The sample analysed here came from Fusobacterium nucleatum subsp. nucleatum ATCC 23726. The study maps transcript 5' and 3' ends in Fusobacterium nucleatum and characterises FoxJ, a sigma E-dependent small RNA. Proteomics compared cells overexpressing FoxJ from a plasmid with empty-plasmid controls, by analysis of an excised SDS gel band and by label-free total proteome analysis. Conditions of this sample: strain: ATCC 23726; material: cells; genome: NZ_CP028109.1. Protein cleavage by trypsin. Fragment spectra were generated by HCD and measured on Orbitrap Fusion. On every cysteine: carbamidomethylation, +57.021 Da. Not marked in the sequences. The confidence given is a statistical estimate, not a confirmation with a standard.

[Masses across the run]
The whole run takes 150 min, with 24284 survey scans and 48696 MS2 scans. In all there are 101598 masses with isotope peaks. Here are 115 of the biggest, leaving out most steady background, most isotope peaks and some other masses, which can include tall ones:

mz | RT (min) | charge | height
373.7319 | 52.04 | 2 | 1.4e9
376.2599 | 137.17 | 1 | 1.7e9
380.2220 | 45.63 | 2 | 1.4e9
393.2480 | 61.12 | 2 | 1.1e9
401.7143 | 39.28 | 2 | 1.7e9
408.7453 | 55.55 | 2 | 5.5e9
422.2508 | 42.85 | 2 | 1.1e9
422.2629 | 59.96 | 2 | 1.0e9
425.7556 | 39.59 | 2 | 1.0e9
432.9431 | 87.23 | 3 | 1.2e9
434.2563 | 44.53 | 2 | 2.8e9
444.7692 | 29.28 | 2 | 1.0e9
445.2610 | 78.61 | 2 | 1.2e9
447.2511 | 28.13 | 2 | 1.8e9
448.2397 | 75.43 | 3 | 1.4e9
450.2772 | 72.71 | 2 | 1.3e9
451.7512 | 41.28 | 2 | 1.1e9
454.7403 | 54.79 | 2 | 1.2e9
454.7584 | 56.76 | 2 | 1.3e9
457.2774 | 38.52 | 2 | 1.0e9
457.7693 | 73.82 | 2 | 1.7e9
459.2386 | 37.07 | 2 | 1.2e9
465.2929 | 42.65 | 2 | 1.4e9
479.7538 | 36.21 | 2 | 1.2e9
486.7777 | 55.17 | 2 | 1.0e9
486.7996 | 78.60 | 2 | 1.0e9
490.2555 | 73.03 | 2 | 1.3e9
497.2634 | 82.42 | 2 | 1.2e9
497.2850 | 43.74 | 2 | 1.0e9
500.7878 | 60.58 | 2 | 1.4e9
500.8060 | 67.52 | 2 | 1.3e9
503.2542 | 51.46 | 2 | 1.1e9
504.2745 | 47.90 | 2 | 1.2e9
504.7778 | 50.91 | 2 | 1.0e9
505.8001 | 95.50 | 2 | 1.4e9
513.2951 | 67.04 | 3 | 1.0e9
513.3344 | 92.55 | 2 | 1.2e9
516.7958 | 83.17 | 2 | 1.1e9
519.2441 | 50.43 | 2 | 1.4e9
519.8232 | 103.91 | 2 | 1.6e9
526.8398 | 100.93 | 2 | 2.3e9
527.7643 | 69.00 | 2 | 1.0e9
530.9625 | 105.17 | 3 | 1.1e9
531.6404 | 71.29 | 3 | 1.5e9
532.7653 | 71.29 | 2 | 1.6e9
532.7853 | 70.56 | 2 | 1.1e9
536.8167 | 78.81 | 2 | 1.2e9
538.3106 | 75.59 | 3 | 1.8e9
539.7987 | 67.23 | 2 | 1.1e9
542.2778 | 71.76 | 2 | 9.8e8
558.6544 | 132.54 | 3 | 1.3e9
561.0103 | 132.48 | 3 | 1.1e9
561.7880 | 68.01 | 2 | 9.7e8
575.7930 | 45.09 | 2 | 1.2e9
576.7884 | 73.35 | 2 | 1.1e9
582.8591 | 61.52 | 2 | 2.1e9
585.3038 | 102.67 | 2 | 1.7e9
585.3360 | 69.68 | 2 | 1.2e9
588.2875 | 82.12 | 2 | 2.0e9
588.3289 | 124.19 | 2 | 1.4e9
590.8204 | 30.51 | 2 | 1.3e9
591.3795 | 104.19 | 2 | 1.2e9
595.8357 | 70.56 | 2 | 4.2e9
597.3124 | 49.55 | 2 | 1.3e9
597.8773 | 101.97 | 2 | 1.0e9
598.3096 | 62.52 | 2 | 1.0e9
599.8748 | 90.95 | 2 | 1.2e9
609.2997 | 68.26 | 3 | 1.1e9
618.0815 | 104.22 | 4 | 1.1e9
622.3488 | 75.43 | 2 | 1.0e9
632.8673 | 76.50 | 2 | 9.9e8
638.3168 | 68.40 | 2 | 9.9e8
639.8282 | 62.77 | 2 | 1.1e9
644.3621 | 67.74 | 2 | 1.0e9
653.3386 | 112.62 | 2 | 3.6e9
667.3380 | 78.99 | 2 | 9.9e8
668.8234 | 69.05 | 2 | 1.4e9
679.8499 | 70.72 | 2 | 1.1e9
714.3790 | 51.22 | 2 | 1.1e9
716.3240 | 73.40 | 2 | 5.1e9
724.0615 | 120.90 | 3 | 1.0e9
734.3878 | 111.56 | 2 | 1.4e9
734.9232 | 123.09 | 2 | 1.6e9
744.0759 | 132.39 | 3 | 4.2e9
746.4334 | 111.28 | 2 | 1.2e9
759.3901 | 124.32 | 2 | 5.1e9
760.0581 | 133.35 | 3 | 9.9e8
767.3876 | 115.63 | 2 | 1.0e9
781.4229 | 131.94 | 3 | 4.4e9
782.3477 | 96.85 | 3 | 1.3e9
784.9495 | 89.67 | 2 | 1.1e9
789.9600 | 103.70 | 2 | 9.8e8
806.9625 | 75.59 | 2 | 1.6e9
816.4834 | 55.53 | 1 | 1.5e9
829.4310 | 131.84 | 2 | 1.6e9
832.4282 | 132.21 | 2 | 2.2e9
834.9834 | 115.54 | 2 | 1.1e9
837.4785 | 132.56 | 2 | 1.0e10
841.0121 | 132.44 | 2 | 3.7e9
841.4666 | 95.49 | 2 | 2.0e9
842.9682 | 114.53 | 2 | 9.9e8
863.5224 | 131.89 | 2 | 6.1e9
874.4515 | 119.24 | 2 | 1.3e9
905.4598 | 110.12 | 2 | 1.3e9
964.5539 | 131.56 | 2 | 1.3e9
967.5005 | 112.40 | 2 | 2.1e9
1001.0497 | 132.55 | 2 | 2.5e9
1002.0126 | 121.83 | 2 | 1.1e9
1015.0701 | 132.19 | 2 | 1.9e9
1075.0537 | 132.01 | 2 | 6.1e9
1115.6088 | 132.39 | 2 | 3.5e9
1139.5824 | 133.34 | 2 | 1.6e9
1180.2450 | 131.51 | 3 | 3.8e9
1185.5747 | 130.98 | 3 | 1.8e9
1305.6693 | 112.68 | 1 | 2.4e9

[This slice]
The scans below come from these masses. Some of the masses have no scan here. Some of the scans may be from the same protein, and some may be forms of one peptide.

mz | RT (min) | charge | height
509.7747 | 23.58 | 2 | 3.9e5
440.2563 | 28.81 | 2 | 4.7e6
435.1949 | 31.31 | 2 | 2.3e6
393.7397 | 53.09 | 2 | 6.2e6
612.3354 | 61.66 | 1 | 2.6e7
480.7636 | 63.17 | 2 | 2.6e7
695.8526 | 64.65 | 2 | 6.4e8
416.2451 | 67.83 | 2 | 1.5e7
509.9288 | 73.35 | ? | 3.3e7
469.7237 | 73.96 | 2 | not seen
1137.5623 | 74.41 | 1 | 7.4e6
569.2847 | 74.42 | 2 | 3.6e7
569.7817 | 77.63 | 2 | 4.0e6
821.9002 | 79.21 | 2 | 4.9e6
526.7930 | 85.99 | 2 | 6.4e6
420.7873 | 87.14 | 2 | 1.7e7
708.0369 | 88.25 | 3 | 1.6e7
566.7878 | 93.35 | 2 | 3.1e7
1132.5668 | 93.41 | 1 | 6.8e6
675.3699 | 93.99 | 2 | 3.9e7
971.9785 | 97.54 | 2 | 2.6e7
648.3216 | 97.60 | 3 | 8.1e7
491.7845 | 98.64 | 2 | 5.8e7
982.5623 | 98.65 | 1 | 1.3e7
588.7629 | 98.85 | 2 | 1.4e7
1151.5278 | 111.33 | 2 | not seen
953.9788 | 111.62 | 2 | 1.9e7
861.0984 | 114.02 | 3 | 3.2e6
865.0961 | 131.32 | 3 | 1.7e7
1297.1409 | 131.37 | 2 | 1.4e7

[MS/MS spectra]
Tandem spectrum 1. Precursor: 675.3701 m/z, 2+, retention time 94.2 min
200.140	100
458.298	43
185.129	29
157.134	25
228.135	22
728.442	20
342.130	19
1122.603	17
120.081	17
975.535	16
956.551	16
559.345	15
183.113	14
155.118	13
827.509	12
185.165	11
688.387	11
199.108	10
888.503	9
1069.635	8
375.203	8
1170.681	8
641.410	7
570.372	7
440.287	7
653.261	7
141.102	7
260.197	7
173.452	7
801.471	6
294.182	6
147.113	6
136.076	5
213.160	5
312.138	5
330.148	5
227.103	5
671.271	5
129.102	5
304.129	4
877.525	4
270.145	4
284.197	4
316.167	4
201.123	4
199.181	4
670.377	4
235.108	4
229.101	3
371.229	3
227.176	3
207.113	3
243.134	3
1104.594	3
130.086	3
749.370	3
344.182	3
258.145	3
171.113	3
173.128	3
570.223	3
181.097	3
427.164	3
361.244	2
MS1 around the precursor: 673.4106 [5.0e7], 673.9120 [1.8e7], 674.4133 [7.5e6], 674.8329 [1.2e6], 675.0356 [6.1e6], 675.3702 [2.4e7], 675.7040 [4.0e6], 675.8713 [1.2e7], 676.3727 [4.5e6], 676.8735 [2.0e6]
Peak labels:
147.113 → y1 +K
260.197 → y2 +I
361.244 → y3 +T
458.298 → y4 +P
559.345 → y5 +T
688.387 → y6 +E
801.471 → y7 +I
888.503 → y8 +S
975.535 → y9 +S
1122.603 → y10 +F
228.135 → b2 +NI
375.203 → b3 +F
129.102 → y1-H2O
130.086 → y1-NH3
440.287 → y4-H2O
670.377 → y6-H2O
1104.594 → y10-H2O
200.140 → a2
171.113 → int TP-CO
173.128 → int SI-CO
181.097 → int TP-H2O
183.113 → int SI-H2O
199.108 → int TP
201.123 → int SI
207.113 → int FS-CO
235.108 → int FS
243.134 → int IE
344.182 → int IET
120.081 → Imm-F
Top candidate: NIFSSIETPTIK (prob. 99%)
Probably mixed in: ALVPEDPMTIEVSAGIRPK, 3+, precursor 675.04. Ions: b2 185.129, b3 284.197, y5 570.372, y6 641.410, y7 728.442, y8 827.509, y9 956.551, y10 1069.635, y11 1170.681

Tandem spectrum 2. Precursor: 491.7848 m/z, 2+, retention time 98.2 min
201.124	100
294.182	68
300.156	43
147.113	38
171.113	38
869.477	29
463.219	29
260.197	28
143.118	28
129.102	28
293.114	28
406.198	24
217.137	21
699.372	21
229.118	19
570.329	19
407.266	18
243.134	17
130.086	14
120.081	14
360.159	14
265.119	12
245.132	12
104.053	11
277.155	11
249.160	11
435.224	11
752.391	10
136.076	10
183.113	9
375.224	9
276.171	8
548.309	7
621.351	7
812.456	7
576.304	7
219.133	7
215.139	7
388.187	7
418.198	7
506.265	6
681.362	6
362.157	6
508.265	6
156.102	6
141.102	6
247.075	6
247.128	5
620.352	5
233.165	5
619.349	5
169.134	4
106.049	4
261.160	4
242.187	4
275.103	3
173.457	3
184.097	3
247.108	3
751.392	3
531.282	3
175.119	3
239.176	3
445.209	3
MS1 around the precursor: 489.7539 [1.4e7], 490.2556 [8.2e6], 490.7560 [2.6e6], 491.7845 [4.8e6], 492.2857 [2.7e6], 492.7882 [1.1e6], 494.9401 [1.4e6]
Peak labels:
147.113 → y1 +K
294.182 → y2 +F
407.266 → y3 +I
570.329 → y4 +Y
699.372 → y5 +E
812.456 → y6 +I
869.477 → y7 +G
171.113 → b2 +LG
576.304 → b5 +IEY
129.102 → y1-H2O
130.086 → y1-NH3
276.171 → y2-H2O
277.155 → y2-NH3
681.362 → y5-H2O
143.118 → a2
548.309 → a5
300.156 → int GIE
388.187 → int IEY-H2O
406.198 → int IEY
463.219 → int GIEY
120.081 → Imm-F
136.076 → Imm-Y
Top candidate: LGIEYIFK (prob. 99%)

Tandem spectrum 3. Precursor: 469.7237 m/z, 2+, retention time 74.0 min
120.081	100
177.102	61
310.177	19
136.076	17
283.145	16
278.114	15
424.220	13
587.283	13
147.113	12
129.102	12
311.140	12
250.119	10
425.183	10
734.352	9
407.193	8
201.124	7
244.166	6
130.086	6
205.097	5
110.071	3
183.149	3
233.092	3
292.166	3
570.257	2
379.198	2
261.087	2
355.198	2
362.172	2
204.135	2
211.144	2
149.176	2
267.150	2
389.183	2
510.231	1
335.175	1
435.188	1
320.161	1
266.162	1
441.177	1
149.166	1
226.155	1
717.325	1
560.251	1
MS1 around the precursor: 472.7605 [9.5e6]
Peak labels:
147.113 → y1 +K
310.177 → y2 +Y
424.220 → y3 +N
587.283 → y4 +Y
734.352 → y5 +F
205.097 → b2 +GF
129.102 → y1-H2O
130.086 → y1-NH3
292.166 → y2-H2O
407.193 → y3-NH3
570.257 → y4-NH3
717.325 → y5-NH3
177.102 → a2
250.119 → int YN-CO
278.114 → int YN
283.145 → int FY-CO
311.140 → int FY
425.183 → int FYN
441.177 → int YNY
120.081 → Imm-F
136.076 → Imm-Y
Top candidate: GFFYNYK (prob. 99%)

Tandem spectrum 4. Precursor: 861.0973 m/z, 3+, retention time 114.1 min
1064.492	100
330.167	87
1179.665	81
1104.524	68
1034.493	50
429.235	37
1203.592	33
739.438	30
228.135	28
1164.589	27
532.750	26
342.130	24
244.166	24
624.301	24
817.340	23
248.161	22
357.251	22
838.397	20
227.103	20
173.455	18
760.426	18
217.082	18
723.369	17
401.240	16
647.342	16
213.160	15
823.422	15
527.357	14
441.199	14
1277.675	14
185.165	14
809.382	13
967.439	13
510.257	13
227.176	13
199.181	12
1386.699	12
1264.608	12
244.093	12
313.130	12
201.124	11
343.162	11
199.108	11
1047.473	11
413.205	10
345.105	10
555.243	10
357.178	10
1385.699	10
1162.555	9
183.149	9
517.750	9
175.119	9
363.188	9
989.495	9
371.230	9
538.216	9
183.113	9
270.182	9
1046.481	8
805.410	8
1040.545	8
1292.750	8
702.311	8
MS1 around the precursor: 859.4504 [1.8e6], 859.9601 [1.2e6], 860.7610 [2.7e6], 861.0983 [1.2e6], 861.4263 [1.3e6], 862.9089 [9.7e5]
Peak labels: nothing assigned
Top candidate: not identified
A peptide near this m/z would explain some peaks: KLEFEINDDVLSLPEDVNFDTK, 3+, precursor 860.76. Ions: y2 248.161, y3 363.188, b3 371.230, y4 510.257, y5 624.301, b5 647.342, y6 723.369, b6 760.426, y7 838.397, y8 967.439, b8 989.495, y9 1064.492, b9 1104.524, b10 1203.592, y11 1264.608

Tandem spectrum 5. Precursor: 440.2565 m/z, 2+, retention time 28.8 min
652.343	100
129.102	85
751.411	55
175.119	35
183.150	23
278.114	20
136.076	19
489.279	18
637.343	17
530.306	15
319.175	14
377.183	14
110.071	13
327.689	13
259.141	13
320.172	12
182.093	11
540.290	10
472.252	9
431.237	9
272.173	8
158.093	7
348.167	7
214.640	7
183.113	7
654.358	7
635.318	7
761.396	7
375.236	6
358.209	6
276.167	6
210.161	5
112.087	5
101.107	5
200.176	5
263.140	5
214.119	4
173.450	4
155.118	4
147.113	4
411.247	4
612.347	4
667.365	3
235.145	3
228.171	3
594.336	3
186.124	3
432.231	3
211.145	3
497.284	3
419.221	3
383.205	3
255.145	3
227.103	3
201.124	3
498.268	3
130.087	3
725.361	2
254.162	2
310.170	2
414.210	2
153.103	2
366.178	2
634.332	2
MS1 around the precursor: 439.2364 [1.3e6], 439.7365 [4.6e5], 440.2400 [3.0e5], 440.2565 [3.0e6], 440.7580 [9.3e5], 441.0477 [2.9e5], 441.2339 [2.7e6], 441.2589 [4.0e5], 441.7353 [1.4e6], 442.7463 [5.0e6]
Peak labels:
175.119 → y1 +R
276.167 → y2 +T
375.236 → y3 +V
489.279 → y4 +N
652.343 → y5 +Y
751.411 → y6 +V
228.171 → b2 +KV
158.093 → y1-NH3
259.141 → y2-NH3
358.209 → y3-NH3
472.252 → y4-NH3
634.332 → y5-H2O
635.318 → y5-NH3
210.161 → b2-H2O
211.145 → b2-NH3
101.107 → a1
200.176 → a2
183.113 → int VT-H2O
186.124 → int NV-CO
201.124 → int VT
214.119 → int NV
235.145 → int VY-CO
263.140 → int VY
278.114 → int YN
377.183 → int VYN
112.087 → Imm-R-NH3
136.076 → Imm-Y
Top candidate: KVYNVTR (prob. 99%)

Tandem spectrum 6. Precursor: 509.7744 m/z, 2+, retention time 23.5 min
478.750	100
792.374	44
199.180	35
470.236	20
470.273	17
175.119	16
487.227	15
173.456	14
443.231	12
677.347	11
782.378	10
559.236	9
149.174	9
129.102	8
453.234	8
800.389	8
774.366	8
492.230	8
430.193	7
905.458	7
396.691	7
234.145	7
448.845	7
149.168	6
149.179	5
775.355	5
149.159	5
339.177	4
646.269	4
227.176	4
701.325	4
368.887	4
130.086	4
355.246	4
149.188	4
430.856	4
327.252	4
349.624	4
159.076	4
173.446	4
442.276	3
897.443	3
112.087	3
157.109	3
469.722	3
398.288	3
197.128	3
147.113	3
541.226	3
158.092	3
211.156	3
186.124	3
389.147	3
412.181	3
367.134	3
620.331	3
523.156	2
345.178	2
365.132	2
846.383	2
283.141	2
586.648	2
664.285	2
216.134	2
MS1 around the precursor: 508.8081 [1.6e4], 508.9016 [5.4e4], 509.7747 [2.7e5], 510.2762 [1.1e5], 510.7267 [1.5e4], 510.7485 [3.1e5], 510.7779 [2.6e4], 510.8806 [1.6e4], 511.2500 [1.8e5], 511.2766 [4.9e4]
Peak labels: nothing assigned
Top candidate: unidentified

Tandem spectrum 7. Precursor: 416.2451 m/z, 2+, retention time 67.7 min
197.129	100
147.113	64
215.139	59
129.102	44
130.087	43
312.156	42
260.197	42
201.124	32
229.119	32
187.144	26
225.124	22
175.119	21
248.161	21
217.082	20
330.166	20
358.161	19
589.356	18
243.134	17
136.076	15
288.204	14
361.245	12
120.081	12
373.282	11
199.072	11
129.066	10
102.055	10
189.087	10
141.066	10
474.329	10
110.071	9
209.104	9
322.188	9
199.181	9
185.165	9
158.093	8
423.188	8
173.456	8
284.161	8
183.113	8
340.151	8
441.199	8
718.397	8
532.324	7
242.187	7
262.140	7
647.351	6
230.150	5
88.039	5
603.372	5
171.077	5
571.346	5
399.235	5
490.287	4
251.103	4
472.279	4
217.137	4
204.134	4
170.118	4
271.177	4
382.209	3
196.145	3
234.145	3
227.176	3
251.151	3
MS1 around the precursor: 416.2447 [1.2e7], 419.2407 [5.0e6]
Peak labels:
147.113 → y1 +K
260.197 → y2 +I
361.245 → y3 +T
490.287 → y4 +E
603.372 → y5 +I
718.397 → y6 +D
229.119 → b2 +ID
129.102 → y1-H2O
130.087 → y1-NH3
242.187 → y2-H2O
472.279 → y4-H2O
201.124 → a2
88.039 → Imm-D
102.055 → Imm-E
Top candidate: IDIETIK (prob. 30%); else IDLETIK (prob. 30%); else IDLELTK (prob. 15%); else IDLETLK (prob. 10%)
Probably mixed in: ELDTLLK, 2+, precursor 416.24. Ions: b2 243.134, b3 358.161, y3 373.282, y4 474.329, y5 589.356

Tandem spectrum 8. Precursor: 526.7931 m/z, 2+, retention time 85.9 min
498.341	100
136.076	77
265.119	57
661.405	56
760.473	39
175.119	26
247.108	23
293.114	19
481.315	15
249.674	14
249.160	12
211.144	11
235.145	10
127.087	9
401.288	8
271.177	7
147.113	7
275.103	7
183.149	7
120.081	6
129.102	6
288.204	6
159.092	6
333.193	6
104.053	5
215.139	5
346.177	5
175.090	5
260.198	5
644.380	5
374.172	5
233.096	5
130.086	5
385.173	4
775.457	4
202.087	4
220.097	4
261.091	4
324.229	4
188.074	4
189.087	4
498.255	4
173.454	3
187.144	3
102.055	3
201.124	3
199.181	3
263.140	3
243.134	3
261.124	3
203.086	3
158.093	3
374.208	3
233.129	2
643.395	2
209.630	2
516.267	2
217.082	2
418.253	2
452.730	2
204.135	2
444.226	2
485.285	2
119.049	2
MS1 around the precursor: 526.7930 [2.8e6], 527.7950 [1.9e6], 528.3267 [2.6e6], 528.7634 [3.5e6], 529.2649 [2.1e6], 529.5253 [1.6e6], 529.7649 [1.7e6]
Peak labels:
175.119 → y1 +R
288.204 → y2 +L
401.288 → y3 +L
498.341 → y4 +P
249.674 → y4²⁺
661.405 → y5 +Y
760.473 → y6 +V
293.114 → b2 +EY
158.093 → y1-NH3
271.177 → y2-NH3
481.315 → y4-NH3
644.380 → y5-NH3
275.103 → b2-H2O
374.172 → b3-H2O
102.055 → a1
265.119 → a2
183.149 → int PL-CO
211.144 → int PL
233.129 → int YP-CO
235.145 → int YV-CO
261.124 → int YP
263.140 → int YV
324.229 → int PLL
374.208 → int YPL
136.076 → Imm-Y
Top candidate: EYVYPLLR (prob. 99%)

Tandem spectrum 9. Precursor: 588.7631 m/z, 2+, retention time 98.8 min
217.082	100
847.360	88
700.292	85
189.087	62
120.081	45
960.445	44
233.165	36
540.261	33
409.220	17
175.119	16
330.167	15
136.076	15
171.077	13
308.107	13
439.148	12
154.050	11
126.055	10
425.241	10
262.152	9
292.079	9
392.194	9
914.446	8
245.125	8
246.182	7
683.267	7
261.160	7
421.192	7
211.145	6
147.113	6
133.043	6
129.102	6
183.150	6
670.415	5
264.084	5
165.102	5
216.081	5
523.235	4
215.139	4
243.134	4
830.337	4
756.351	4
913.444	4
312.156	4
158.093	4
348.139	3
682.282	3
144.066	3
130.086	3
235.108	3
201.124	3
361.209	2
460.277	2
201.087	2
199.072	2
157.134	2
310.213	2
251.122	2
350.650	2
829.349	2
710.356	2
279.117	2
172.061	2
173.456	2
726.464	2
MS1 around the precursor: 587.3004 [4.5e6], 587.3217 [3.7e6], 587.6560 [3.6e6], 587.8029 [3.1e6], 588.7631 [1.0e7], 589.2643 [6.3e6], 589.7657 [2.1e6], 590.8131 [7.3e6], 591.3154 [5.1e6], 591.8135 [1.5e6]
Peak labels:
175.119 → y1 +R
262.152 → y2 +S
409.220 → y3 +F
540.261 → y4 +M
700.292 → y5 +C
350.650 → y5²⁺
847.360 → y6 +F
960.445 → y7 +L
217.082 → b2 +SE
330.167 → b3 +L
158.093 → y1-NH3
245.125 → y2-NH3
392.194 → y3-NH3
523.235 → y4-NH3
682.282 → y5-H2O
683.267 → y5-NH3
829.349 → y6-H2O
830.337 → y6-NH3
199.072 → b2-H2O
312.156 → b3-H2O
189.087 → a2
215.139 → int EL-CO
233.165 → int LF-CO
235.108 → int FS
243.134 → int EL
251.122 → int MF-CO
261.160 → int LF
264.084 → int CM-CO
279.117 → int MF
292.079 → int CM
308.107 → int FC
421.192 → int LFC
439.148 → int FCM
120.081 → Imm-F
133.043 → Imm-C(cam)
Top candidate: SELFCMFSR (prob. 99%)

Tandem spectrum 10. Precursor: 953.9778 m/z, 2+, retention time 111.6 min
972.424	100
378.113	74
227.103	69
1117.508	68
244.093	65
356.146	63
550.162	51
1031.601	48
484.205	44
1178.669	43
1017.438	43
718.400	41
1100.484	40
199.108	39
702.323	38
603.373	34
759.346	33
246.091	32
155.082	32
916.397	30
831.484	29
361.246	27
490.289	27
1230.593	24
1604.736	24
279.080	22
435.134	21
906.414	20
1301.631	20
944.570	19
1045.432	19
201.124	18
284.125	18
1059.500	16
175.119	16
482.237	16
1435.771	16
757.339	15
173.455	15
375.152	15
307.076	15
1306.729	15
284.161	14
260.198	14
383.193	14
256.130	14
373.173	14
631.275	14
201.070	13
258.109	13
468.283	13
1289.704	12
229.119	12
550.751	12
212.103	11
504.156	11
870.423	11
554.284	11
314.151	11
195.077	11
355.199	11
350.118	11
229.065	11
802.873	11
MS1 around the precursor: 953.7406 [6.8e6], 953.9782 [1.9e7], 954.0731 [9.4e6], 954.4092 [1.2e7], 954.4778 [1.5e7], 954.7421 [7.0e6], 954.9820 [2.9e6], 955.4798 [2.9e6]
Peak labels:
260.198 → y2 +IK
361.246 → y3 +T
490.289 → y4 +E
603.373 → y5 +I
718.400 → y6 +D
831.484 → y7 +I
944.570 → y8 +L
1031.601 → y9 +S
1178.669 → y10 +F
1306.729 → y11 +Q
1435.771 → y12 +E
246.091 → b2 +MN
1289.704 → y11-NH3
229.065 → b2-NH3
356.146 → int PEE
484.205 → int PEEQ
631.275 → int PEEQF
Top candidate: MNPEEQFSLIDIETIK (prob. 99%)

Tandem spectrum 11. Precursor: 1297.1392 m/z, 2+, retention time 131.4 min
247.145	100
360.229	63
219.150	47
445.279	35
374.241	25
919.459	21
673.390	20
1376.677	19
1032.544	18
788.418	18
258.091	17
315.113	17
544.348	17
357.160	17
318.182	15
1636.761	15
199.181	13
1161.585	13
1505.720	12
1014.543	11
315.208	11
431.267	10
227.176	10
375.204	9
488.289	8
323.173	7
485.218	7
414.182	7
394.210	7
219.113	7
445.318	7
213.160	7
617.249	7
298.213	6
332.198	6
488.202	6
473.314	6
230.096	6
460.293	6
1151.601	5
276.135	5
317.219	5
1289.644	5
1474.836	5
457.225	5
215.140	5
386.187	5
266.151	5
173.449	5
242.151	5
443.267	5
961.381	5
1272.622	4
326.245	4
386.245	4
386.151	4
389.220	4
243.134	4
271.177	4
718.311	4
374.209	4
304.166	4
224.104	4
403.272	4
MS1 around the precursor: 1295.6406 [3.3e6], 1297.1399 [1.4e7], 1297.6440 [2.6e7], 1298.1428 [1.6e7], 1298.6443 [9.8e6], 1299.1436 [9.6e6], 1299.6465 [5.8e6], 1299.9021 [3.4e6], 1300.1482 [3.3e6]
Peak labels:
317.219 → y3 +GIK
374.241 → y4 +G
445.279 → y5 +A
673.390 → y7 +EV
788.418 → y8 +D
919.459 → y9 +M
1032.544 → y10 +L
1161.585 → y11 +E
1289.644 → y12 +Q
1376.677 → y13 +S
1505.720 → y14 +E
1636.761 → y15 +M
247.145 → b2 +FV
360.229 → b3 +L
473.314 → b4 +I
544.348 → b5 +A
1272.622 → y12-NH3
219.150 → a2
445.318 → a4
199.181 → int LI-CO
213.160 → int VL
215.140 → int EL-CO
227.176 → int LI
230.096 → int PC-CO
242.151 → int IAG
243.134 → int EL
258.091 → int PC
298.213 → int LIA
315.113 → int GPC
326.245 → int VLI
357.160 → int PCV
386.151 → int AGPC
414.182 → int GPCV
488.202 → int PCVM
617.249 → int PCVME
Top candidate: FVLIAGPCVMESQELMDEVAGGIK (prob. 99%)

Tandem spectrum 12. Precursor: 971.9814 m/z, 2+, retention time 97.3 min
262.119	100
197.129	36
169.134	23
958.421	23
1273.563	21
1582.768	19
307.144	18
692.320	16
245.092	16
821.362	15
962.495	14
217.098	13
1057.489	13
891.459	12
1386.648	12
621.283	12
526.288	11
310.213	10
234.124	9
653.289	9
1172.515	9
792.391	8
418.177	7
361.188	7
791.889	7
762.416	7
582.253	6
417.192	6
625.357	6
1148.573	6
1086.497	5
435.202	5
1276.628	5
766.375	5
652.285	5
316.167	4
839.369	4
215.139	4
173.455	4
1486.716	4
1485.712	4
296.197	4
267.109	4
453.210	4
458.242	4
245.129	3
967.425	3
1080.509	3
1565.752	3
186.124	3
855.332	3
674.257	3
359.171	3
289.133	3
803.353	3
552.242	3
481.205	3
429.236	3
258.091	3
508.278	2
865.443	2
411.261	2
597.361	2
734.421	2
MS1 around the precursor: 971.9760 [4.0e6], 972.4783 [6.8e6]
Peak labels:
307.144 → y2 +CK
435.202 → y3 +Q
621.283 → y4 +W
692.320 → y5 +A
821.362 → y6 +E
958.421 → y7 +H
1057.489 → y8 +V
1172.515 → y9 +D
1273.563 → y10 +T
1386.648 → y11 +I
1485.712 → y12 +V
1582.768 → y13 +P
791.889 → y13²⁺
262.119 → b2 +FN
361.188 → b3 +V
458.242 → b4 +P
289.133 → y2-H2O
417.192 → y3-H2O
418.177 → y3-NH3
803.353 → y6-H2O
1565.752 → y13-NH3
245.092 → b2-NH3
234.124 → a2
169.134 → int VP-CO
197.129 → int VP
215.139 → int IT
267.109 → int HE
296.197 → int VPV
310.213 → int PVI
411.261 → int PVIT
429.236 → int VITD
453.210 → int TDVH
481.205 → int DVHE
526.288 → int PVITD
625.357 → int PVITDV
792.391 → y13²⁺ isotope
1486.716 → y12 isotope
Top candidate: FNVPVITDVHEAWQCK (prob. 99%)

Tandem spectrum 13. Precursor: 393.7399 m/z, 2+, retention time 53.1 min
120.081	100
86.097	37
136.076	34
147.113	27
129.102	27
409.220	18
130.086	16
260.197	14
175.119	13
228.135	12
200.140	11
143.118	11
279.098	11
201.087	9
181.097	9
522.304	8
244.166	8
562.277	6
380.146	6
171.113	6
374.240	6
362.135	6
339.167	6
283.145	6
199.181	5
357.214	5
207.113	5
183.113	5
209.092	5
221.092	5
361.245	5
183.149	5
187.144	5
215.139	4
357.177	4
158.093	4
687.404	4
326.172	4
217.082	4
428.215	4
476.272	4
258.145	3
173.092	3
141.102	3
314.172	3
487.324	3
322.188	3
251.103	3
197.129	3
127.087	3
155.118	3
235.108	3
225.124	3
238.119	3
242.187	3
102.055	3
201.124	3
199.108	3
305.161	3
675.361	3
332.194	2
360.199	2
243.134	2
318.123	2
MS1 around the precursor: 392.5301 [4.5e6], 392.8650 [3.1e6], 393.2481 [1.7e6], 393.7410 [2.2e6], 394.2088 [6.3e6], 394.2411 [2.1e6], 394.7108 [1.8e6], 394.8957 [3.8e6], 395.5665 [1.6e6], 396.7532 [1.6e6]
Peak labels:
147.113 → y1 +K
260.197 → y2 +L
374.240 → y3 +N
487.324 → y4 +L
244.166 → y4²⁺
687.404 → y6 +AE
171.113 → b2 +VA
129.102 → y1-H2O
130.086 → y1-NH3
242.187 → y2-H2O
357.214 → y3-NH3
143.118 → a2
314.172 → int AEL
339.167 → int ELN-H2O
357.177 → int ELN
428.215 → int AELN
86.097 → Imm-L/I
102.055 → Imm-E
Top candidate: VAELNLK (prob. 95%)

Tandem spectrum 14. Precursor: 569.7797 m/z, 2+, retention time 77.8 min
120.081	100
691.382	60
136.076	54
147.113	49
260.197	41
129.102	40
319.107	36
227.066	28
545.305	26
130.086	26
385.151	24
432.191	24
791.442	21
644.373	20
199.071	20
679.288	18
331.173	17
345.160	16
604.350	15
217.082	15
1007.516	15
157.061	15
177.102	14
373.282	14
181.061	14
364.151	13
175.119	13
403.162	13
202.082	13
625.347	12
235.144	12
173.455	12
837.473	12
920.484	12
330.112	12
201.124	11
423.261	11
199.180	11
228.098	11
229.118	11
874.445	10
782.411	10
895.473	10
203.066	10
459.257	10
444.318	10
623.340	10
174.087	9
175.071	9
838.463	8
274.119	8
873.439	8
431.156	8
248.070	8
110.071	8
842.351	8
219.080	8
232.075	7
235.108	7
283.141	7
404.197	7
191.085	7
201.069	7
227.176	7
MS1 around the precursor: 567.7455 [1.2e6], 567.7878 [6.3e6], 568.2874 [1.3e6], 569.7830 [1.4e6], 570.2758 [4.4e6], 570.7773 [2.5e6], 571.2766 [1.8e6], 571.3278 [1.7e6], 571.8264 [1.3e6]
Peak labels:
147.113 → y1 +K
260.197 → y2 +L
423.261 → y3 +Y
782.411 → y6 +N[Deamidated]ML
203.066 → b2 +SD
129.102 → y1-H2O
130.086 → y1-NH3
175.071 → a2
136.076 → Imm-Y
Top candidate: SDGPN[Deamidated]MLYLK (prob. 90%)

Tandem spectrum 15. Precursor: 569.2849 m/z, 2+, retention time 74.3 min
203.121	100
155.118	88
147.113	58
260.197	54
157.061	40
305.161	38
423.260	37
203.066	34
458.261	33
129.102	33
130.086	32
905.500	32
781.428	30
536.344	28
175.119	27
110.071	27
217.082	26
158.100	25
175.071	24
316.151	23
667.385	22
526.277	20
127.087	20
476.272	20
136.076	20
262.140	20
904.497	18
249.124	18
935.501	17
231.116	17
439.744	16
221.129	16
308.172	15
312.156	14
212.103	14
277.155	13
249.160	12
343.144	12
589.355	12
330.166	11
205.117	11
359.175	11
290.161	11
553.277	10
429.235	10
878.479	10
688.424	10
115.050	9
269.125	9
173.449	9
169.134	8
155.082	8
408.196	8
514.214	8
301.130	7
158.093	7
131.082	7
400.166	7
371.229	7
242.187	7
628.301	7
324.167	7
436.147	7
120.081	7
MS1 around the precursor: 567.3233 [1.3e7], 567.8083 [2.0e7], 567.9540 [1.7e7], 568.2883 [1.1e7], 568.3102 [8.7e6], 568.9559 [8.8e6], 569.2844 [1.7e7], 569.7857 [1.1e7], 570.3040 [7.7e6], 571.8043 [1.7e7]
Against scan 14, this peptide measures about 0.99 Da lighter. Recurring here: that scan's b2, y1, y2 and y3. Moved by the same mass: that scan's y6 to 781.428.
Peak labels:
147.113 → y1 +K
260.197 → y2 +L
423.260 → y3 +Y
536.344 → y4 +L
667.385 → y5 +M
781.428 → y6 +N
878.479 → y7 +P
439.744 → y7²⁺
935.501 → y8 +G
203.066 → b2 +SD
129.102 → y1-H2O
130.086 → y1-NH3
242.187 → y2-H2O
175.071 → a2
269.125 → int GPN
343.144 → int PNM
359.175 → int NML
400.166 → int GPNM
408.196 → int MLY
136.076 → Imm-Y
Top candidate: SDGPNMLYLK (prob. 99%)
Probably mixed in: VMSEVISEIK, 2+, precursor 567.81. Ions: b2 231.116, y4 476.272, y5 589.355, y6 688.424, y8 904.497

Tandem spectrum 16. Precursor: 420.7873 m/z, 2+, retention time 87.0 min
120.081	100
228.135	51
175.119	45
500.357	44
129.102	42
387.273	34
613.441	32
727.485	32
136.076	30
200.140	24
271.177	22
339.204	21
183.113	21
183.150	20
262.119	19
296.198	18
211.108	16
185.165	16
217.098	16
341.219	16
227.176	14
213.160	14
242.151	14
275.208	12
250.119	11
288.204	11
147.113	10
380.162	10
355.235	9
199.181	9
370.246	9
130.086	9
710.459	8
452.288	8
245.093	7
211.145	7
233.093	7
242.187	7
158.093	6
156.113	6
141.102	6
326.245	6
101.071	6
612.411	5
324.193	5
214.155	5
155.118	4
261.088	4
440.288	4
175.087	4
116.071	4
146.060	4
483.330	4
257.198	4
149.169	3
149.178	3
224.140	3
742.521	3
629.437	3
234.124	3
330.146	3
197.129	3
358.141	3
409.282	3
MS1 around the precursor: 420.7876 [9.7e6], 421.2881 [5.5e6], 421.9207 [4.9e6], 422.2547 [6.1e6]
Peak labels:
175.119 → y1 +R
288.204 → y2 +I
387.273 → y3 +V
500.357 → y4 +L
613.441 → y5 +I
727.485 → y6 +N
228.135 → b2 +IN
341.219 → b3 +I
158.093 → y1-NH3
271.177 → y2-NH3
370.246 → y3-NH3
483.330 → y4-NH3
710.459 → y6-NH3
211.108 → b2-NH3
324.193 → b3-NH3
200.140 → a2
326.245 → int ILV
440.288 → int NILV
Top candidate: INILVIR (prob. 99%)

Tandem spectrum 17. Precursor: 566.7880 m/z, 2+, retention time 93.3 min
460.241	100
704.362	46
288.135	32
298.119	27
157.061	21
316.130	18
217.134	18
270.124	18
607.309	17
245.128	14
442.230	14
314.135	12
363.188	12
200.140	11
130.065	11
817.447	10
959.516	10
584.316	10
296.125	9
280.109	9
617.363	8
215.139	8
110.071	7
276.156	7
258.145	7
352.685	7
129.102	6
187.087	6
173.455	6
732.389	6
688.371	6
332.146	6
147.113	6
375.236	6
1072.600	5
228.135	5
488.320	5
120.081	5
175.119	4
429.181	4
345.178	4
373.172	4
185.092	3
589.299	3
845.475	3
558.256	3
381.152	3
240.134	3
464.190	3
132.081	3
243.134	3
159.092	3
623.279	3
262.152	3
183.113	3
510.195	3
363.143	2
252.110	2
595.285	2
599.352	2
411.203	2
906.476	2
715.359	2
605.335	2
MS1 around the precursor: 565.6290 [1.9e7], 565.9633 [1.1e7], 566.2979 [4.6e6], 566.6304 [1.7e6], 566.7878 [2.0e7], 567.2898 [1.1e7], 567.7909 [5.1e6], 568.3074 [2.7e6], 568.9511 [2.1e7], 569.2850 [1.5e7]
Peak labels:
147.113 → y1 +K
276.156 → y2 +E
363.188 → y3 +S
460.241 → y4 +P
607.309 → y5 +F
704.362 → y6 +P
352.685 → y6²⁺
817.447 → y7 +L
316.130 → b2 +EW
129.102 → y1-H2O
258.145 → y2-H2O
345.178 → y3-H2O
442.230 → y4-H2O
589.299 → y5-H2O
298.119 → b2-H2O
411.203 → b3-H2O
288.135 → a2
185.092 → int PS
217.134 → int PF-CO
245.128 → int PF
296.125 → int PSE-H2O
314.135 → int PSE
558.256 → int PFPSE
120.081 → Imm-F
159.092 → Imm-W
Top candidate: EWLPFPSEK (prob. 99%)
Probably mixed in: IEENHLNLDEILSR, 3+, precursor 565.63. Ions: y1 175.119, b2 243.134, y2 262.152, y3 375.236, y4 488.320, y5 617.363, b5 623.279, y6 732.389, y7 845.475, y8 959.516, y9 1072.600

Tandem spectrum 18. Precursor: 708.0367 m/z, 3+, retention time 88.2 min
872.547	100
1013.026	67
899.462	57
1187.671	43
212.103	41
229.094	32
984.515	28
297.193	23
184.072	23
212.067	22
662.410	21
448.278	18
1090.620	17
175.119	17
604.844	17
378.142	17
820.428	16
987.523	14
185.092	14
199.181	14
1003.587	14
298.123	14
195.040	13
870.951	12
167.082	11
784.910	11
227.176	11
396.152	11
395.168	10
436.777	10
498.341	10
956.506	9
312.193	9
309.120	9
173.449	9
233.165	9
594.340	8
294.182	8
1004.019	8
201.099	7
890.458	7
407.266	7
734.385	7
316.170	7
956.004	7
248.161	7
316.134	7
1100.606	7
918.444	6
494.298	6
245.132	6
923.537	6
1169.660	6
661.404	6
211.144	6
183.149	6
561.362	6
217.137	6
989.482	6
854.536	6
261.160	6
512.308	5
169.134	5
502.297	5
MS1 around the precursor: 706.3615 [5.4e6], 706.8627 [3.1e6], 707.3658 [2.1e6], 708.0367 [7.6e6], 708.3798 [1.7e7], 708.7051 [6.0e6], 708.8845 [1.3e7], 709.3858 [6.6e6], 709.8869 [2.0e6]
Relative to scan 8, this peptide measures about 1069.52 Da heavier. Recurring here: scan 8's y1, y4 and y5.
Peak labels:
175.119 → y1 +R
498.341 → y4 +PLL
661.404 → y5 +Y
923.537 → y7 +YV
604.844 → y9²⁺ +RE
734.385 → y12²⁺ +SGD
784.910 → y13²⁺ +T
820.428 → y14²⁺ +A
870.951 → y15²⁺ +T
899.462 → y16²⁺ +G
956.004 → y17²⁺ +L
984.515 → y18²⁺ +G
1013.026 → y19²⁺ +G
212.103 → b3 +PGG
890.458 → y16-H2O²⁺
1004.019 → y19-H2O²⁺
956.506 → y17²⁺ isotope
Top candidate: PGGLGTATSGDREYVYPLLR (prob. 99%)

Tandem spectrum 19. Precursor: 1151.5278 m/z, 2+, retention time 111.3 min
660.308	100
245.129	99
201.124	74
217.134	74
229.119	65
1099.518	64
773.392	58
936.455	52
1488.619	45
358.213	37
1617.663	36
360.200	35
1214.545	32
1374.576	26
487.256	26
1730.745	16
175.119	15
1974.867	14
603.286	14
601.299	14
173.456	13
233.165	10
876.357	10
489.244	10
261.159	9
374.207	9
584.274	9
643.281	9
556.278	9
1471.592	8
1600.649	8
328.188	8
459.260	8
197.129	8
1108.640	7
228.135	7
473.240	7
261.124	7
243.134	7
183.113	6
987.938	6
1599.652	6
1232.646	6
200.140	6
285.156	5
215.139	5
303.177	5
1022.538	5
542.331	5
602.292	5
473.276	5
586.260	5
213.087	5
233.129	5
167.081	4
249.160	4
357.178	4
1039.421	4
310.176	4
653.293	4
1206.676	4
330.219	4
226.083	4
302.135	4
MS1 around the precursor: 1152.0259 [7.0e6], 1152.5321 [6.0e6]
Peak labels:
175.119 → y1 +R
303.177 → y3 +GA
360.200 → y4 +G
489.244 → y5 +E
603.286 → y6 +N
660.308 → y7 +G
773.392 → y8 +I
936.455 → y9 +Y
1099.518 → y10 +Y
1214.545 → y11 +D
1374.576 → y12 +C
1488.619 → y13 +N
1617.663 → y14 +E
1730.745 → y15 +L
1974.867 → y17 +PF
987.938 → y17²⁺
229.119 → b2 +DL
328.188 → b3 +V
586.260 → y6-NH3
643.281 → y7-NH3
1471.592 → y13-NH3
1599.652 → y14-H2O
1600.649 → y14-NH3
310.176 → b3-H2O
201.124 → a2
197.129 → int VP
215.139 → int LE-CO
217.134 → int PF-CO
233.165 → int FL-CO
243.134 → int LE
245.129 → int PF
261.159 → int FL
285.156 → int IGN
357.178 → int LEN
358.213 → int PFL
487.256 → int PFLE
601.299 → int PFLEN
Top candidate: DLVPFLENCDYYIGNEGGAR (prob. 99%)

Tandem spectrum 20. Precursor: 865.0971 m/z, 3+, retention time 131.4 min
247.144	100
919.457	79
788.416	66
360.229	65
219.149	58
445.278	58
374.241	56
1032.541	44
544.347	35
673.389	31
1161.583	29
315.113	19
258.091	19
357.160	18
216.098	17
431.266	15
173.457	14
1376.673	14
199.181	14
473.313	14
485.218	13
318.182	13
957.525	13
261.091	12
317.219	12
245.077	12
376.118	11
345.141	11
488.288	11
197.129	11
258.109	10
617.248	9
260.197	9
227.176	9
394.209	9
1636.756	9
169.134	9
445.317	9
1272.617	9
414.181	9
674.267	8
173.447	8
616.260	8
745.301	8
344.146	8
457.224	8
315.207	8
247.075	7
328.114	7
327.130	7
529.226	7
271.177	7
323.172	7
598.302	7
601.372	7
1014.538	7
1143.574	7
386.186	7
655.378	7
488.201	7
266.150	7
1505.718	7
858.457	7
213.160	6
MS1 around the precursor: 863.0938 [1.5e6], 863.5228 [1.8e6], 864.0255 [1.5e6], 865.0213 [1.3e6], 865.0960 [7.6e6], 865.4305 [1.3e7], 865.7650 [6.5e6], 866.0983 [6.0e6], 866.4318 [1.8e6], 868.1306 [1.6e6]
The same neutral mass as scan 11, in a different charge state and at about the same time. Shared peaks include that scan's y7, y8, y9, y10, y11, y13, y14 and y15.
Peak labels:
260.197 → y2 +IK
317.219 → y3 +G
374.241 → y4 +G
445.278 → y5 +A
673.389 → y7 +EV
788.416 → y8 +D
919.457 → y9 +M
1032.541 → y10 +L
1161.583 → y11 +E
1376.673 → y13 +SQ
1505.718 → y14 +E
1636.756 → y15 +M
247.144 → b2 +FV
360.229 → b3 +L
473.313 → b4 +I
544.347 → b5 +A
601.372 → b6 +G
858.457 → b8 +PC
957.525 → b9 +V
655.378 → y7-H2O
1014.538 → y10-H2O
1143.574 → y11-H2O
1272.617 → y12-NH3
219.149 → a2
445.317 → a4
199.181 → int LI-CO
213.160 → int VL
216.098 → int SQ
227.176 → int LI
245.077 → int DE
247.075 → int MD
258.091 → int PC
258.109 → int QE
261.091 → int ME
315.113 → int GPC
327.130 → int ESQ-H2O
344.146 → int DEV
345.141 → int ESQ
357.160 → int PCV
376.118 → int MDE
414.181 → int GPCV
488.201 → int PCVM
617.248 → int PCVME
Top candidate: FVLIAGPCVMESQELMDEVAGGIK (prob. 99%)

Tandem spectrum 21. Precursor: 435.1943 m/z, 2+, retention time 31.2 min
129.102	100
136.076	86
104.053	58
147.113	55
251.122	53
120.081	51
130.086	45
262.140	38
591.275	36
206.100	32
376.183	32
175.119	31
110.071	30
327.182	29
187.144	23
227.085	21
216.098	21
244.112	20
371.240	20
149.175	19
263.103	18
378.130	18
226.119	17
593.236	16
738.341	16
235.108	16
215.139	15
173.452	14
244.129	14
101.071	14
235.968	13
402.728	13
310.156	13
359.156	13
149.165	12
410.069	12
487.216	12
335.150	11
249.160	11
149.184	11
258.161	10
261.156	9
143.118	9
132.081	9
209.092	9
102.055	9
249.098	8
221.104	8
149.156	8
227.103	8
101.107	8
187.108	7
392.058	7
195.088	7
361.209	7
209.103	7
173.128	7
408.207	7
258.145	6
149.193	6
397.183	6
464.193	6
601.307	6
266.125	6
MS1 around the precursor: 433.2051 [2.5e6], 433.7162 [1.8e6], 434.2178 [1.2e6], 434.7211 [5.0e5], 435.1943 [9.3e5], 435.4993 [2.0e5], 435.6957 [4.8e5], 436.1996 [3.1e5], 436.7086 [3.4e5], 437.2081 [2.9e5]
Peak labels:
147.113 → y1 +K
262.140 → y2 +D
376.183 → y3 +N
591.275 → y5 +SQ
738.341 → y6 +F
129.102 → y1-H2O
130.086 → y1-NH3
244.129 → y2-H2O
359.156 → y3-NH3
487.216 → y4-NH3
244.112 → y4-NH3²⁺
251.122 → a2
101.071 → Imm-Q
101.107 → Imm-K
104.053 → Imm-M
120.081 → Imm-F
Top candidate: MFSQNDK (prob. 99%)

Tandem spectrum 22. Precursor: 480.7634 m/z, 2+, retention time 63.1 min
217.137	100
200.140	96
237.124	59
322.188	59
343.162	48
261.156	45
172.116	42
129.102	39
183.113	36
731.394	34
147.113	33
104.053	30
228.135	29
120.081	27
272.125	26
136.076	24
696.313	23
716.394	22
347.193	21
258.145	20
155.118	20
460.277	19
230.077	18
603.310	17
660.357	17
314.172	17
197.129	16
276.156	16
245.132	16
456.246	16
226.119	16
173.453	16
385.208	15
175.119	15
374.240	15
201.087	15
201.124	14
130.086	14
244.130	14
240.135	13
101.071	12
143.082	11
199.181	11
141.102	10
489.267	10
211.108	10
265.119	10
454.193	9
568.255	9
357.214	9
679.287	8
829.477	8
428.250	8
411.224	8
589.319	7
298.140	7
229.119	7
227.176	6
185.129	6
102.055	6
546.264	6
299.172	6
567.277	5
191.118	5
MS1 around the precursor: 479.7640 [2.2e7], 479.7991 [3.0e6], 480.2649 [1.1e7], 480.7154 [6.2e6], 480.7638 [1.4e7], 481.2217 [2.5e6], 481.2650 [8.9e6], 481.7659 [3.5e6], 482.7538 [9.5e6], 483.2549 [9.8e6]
Peak labels:
147.113 → y1 +K
261.156 → y2 +N
374.240 → y3 +I
489.267 → y4 +D
603.310 → y5 +N
716.394 → y6 +I
829.477 → y7 +L
245.132 → b2 +ML
129.102 → y1-H2O
130.086 → y1-NH3
244.130 → y2-NH3
357.214 → y3-NH3
217.137 → a2
343.162 → int IND
456.246 → int LIND
104.053 → Imm-M
Top candidate: MLINDINK (prob. 99%)

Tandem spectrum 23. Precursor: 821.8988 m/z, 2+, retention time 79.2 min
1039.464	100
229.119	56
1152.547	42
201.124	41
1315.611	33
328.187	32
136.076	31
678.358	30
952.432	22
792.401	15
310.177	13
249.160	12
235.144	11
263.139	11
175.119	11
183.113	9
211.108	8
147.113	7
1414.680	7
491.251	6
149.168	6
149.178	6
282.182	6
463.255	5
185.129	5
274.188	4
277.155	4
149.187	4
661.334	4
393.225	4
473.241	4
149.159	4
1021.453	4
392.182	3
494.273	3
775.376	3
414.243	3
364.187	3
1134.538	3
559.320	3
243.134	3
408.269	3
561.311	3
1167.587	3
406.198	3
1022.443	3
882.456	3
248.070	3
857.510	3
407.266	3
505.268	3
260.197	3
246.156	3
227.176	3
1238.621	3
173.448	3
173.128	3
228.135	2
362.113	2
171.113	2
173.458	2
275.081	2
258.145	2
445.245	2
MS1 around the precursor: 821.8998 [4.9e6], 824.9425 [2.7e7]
Peak labels:
175.119 → y1 +R
246.156 → y2 +A
393.225 → y3 +F
494.273 → y4 +T
678.358 → y6 +PS
792.401 → y7 +N
952.432 → y8 +C
1039.464 → y9 +S
1152.547 → y10 +I
1315.611 → y11 +Y
1414.680 → y12 +V
229.119 → b2 +EV
328.187 → b3 +V
491.251 → b4 +Y
661.334 → y6-NH3
775.376 → y7-NH3
1021.453 → y9-H2O
1022.443 → y9-NH3
1134.538 → y10-H2O
211.108 → b2-H2O
310.177 → b3-H2O
473.241 → b4-H2O
201.124 → a2
463.255 → a4
235.144 → int VY-CO
248.070 → int SC
249.160 → int YI-CO
263.139 → int VY
275.081 → int CN
277.155 → int YI
362.113 → int SCN
364.187 → int YIS
136.076 → Imm-Y
Top candidate: EVVYISCNPSTFAR (prob. 99%)

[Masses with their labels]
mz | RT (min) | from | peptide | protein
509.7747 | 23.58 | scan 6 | unassigned | -
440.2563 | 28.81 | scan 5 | KVYNVTR | Heptosyltransferase (D5RA34)
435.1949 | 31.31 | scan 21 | MFSQNDK | Heptosyltransferase (D5RA34)
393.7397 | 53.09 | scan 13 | VAELNLK | rumA
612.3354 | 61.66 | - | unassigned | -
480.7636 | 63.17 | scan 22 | MLINDINK | a variant or close relative of kdsA
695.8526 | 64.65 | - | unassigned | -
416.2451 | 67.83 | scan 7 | IDIETIK (only a guess) | Heptosyltransferase (D5RA34), if the peptide is right
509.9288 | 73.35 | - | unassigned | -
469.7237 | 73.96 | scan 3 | GFFYNYK | Heptosyltransferase (D5RA34)
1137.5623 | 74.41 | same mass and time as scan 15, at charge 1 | SDGPNMLYLK | kdsA
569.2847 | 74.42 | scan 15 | SDGPNMLYLK | kdsA
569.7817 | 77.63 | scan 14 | SDGPN[Deamidated]MLYLK | kdsA
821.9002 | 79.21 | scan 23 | EVVYISCNPSTFAR | rumA
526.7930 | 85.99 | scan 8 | EYVYPLLR | kdsA
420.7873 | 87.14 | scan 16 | INILVIR | Heptosyltransferase (D5RA34)
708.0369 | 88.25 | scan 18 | PGGLGTATSGDREYVYPLLR | kdsA
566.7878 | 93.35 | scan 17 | EWLPFPSEK | Heptosyltransferase (D5RA34)
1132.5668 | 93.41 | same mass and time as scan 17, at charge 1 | EWLPFPSEK | Heptosyltransferase (D5RA34)
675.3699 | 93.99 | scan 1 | NIFSSIETPTIK | Heptosyltransferase (D5RA34)
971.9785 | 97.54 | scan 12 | FNVPVITDVHEAWQCK | kdsA
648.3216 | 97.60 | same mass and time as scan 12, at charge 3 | FNVPVITDVHEAWQCK | kdsA
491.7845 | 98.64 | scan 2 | LGIEYIFK | kdsA
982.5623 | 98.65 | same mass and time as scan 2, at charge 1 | LGIEYIFK | kdsA
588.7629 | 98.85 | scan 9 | SELFCMFSR | Heptosyltransferase (D5RA34)
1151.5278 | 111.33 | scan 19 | DLVPFLENCDYYIGNEGGAR | Heptosyltransferase (D5RA34)
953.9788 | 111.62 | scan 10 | MNPEEQFSLIDIETIK | Heptosyltransferase (D5RA34)
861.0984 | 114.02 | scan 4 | unassigned | -
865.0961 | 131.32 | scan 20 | FVLIAGPCVMESQELMDEVAGGIK | kdsA
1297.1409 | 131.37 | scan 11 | FVLIAGPCVMESQELMDEVAGGIK | kdsA

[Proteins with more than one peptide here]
- Scans 1, 3, 5, 9, 10, 16, 17, 19 and 21: 9 peptides of Heptosyltransferase (HMPREF0397_0069, D5RA34). These scans cover residues 1-14, 78-84, 99-107, 121-127, 246-277, 299-307 and 330-345 of its 358 residues. Scan 7 may belong here too.
- Scans 2, 8, 11, 12, 14, 15, 18, 20 and 22: 7 peptides of 2-dehydro-3-deoxyphosphooctonate aldolase (kdsA, Q8RE91) or of its close relatives.
- Scans 13 and 23: 2 peptides of 23S rRNA (Uracil-5-)-methyltransferase RumA (rumA, D5RFJ1). These scans cover residues 395-415 of its 543 residues.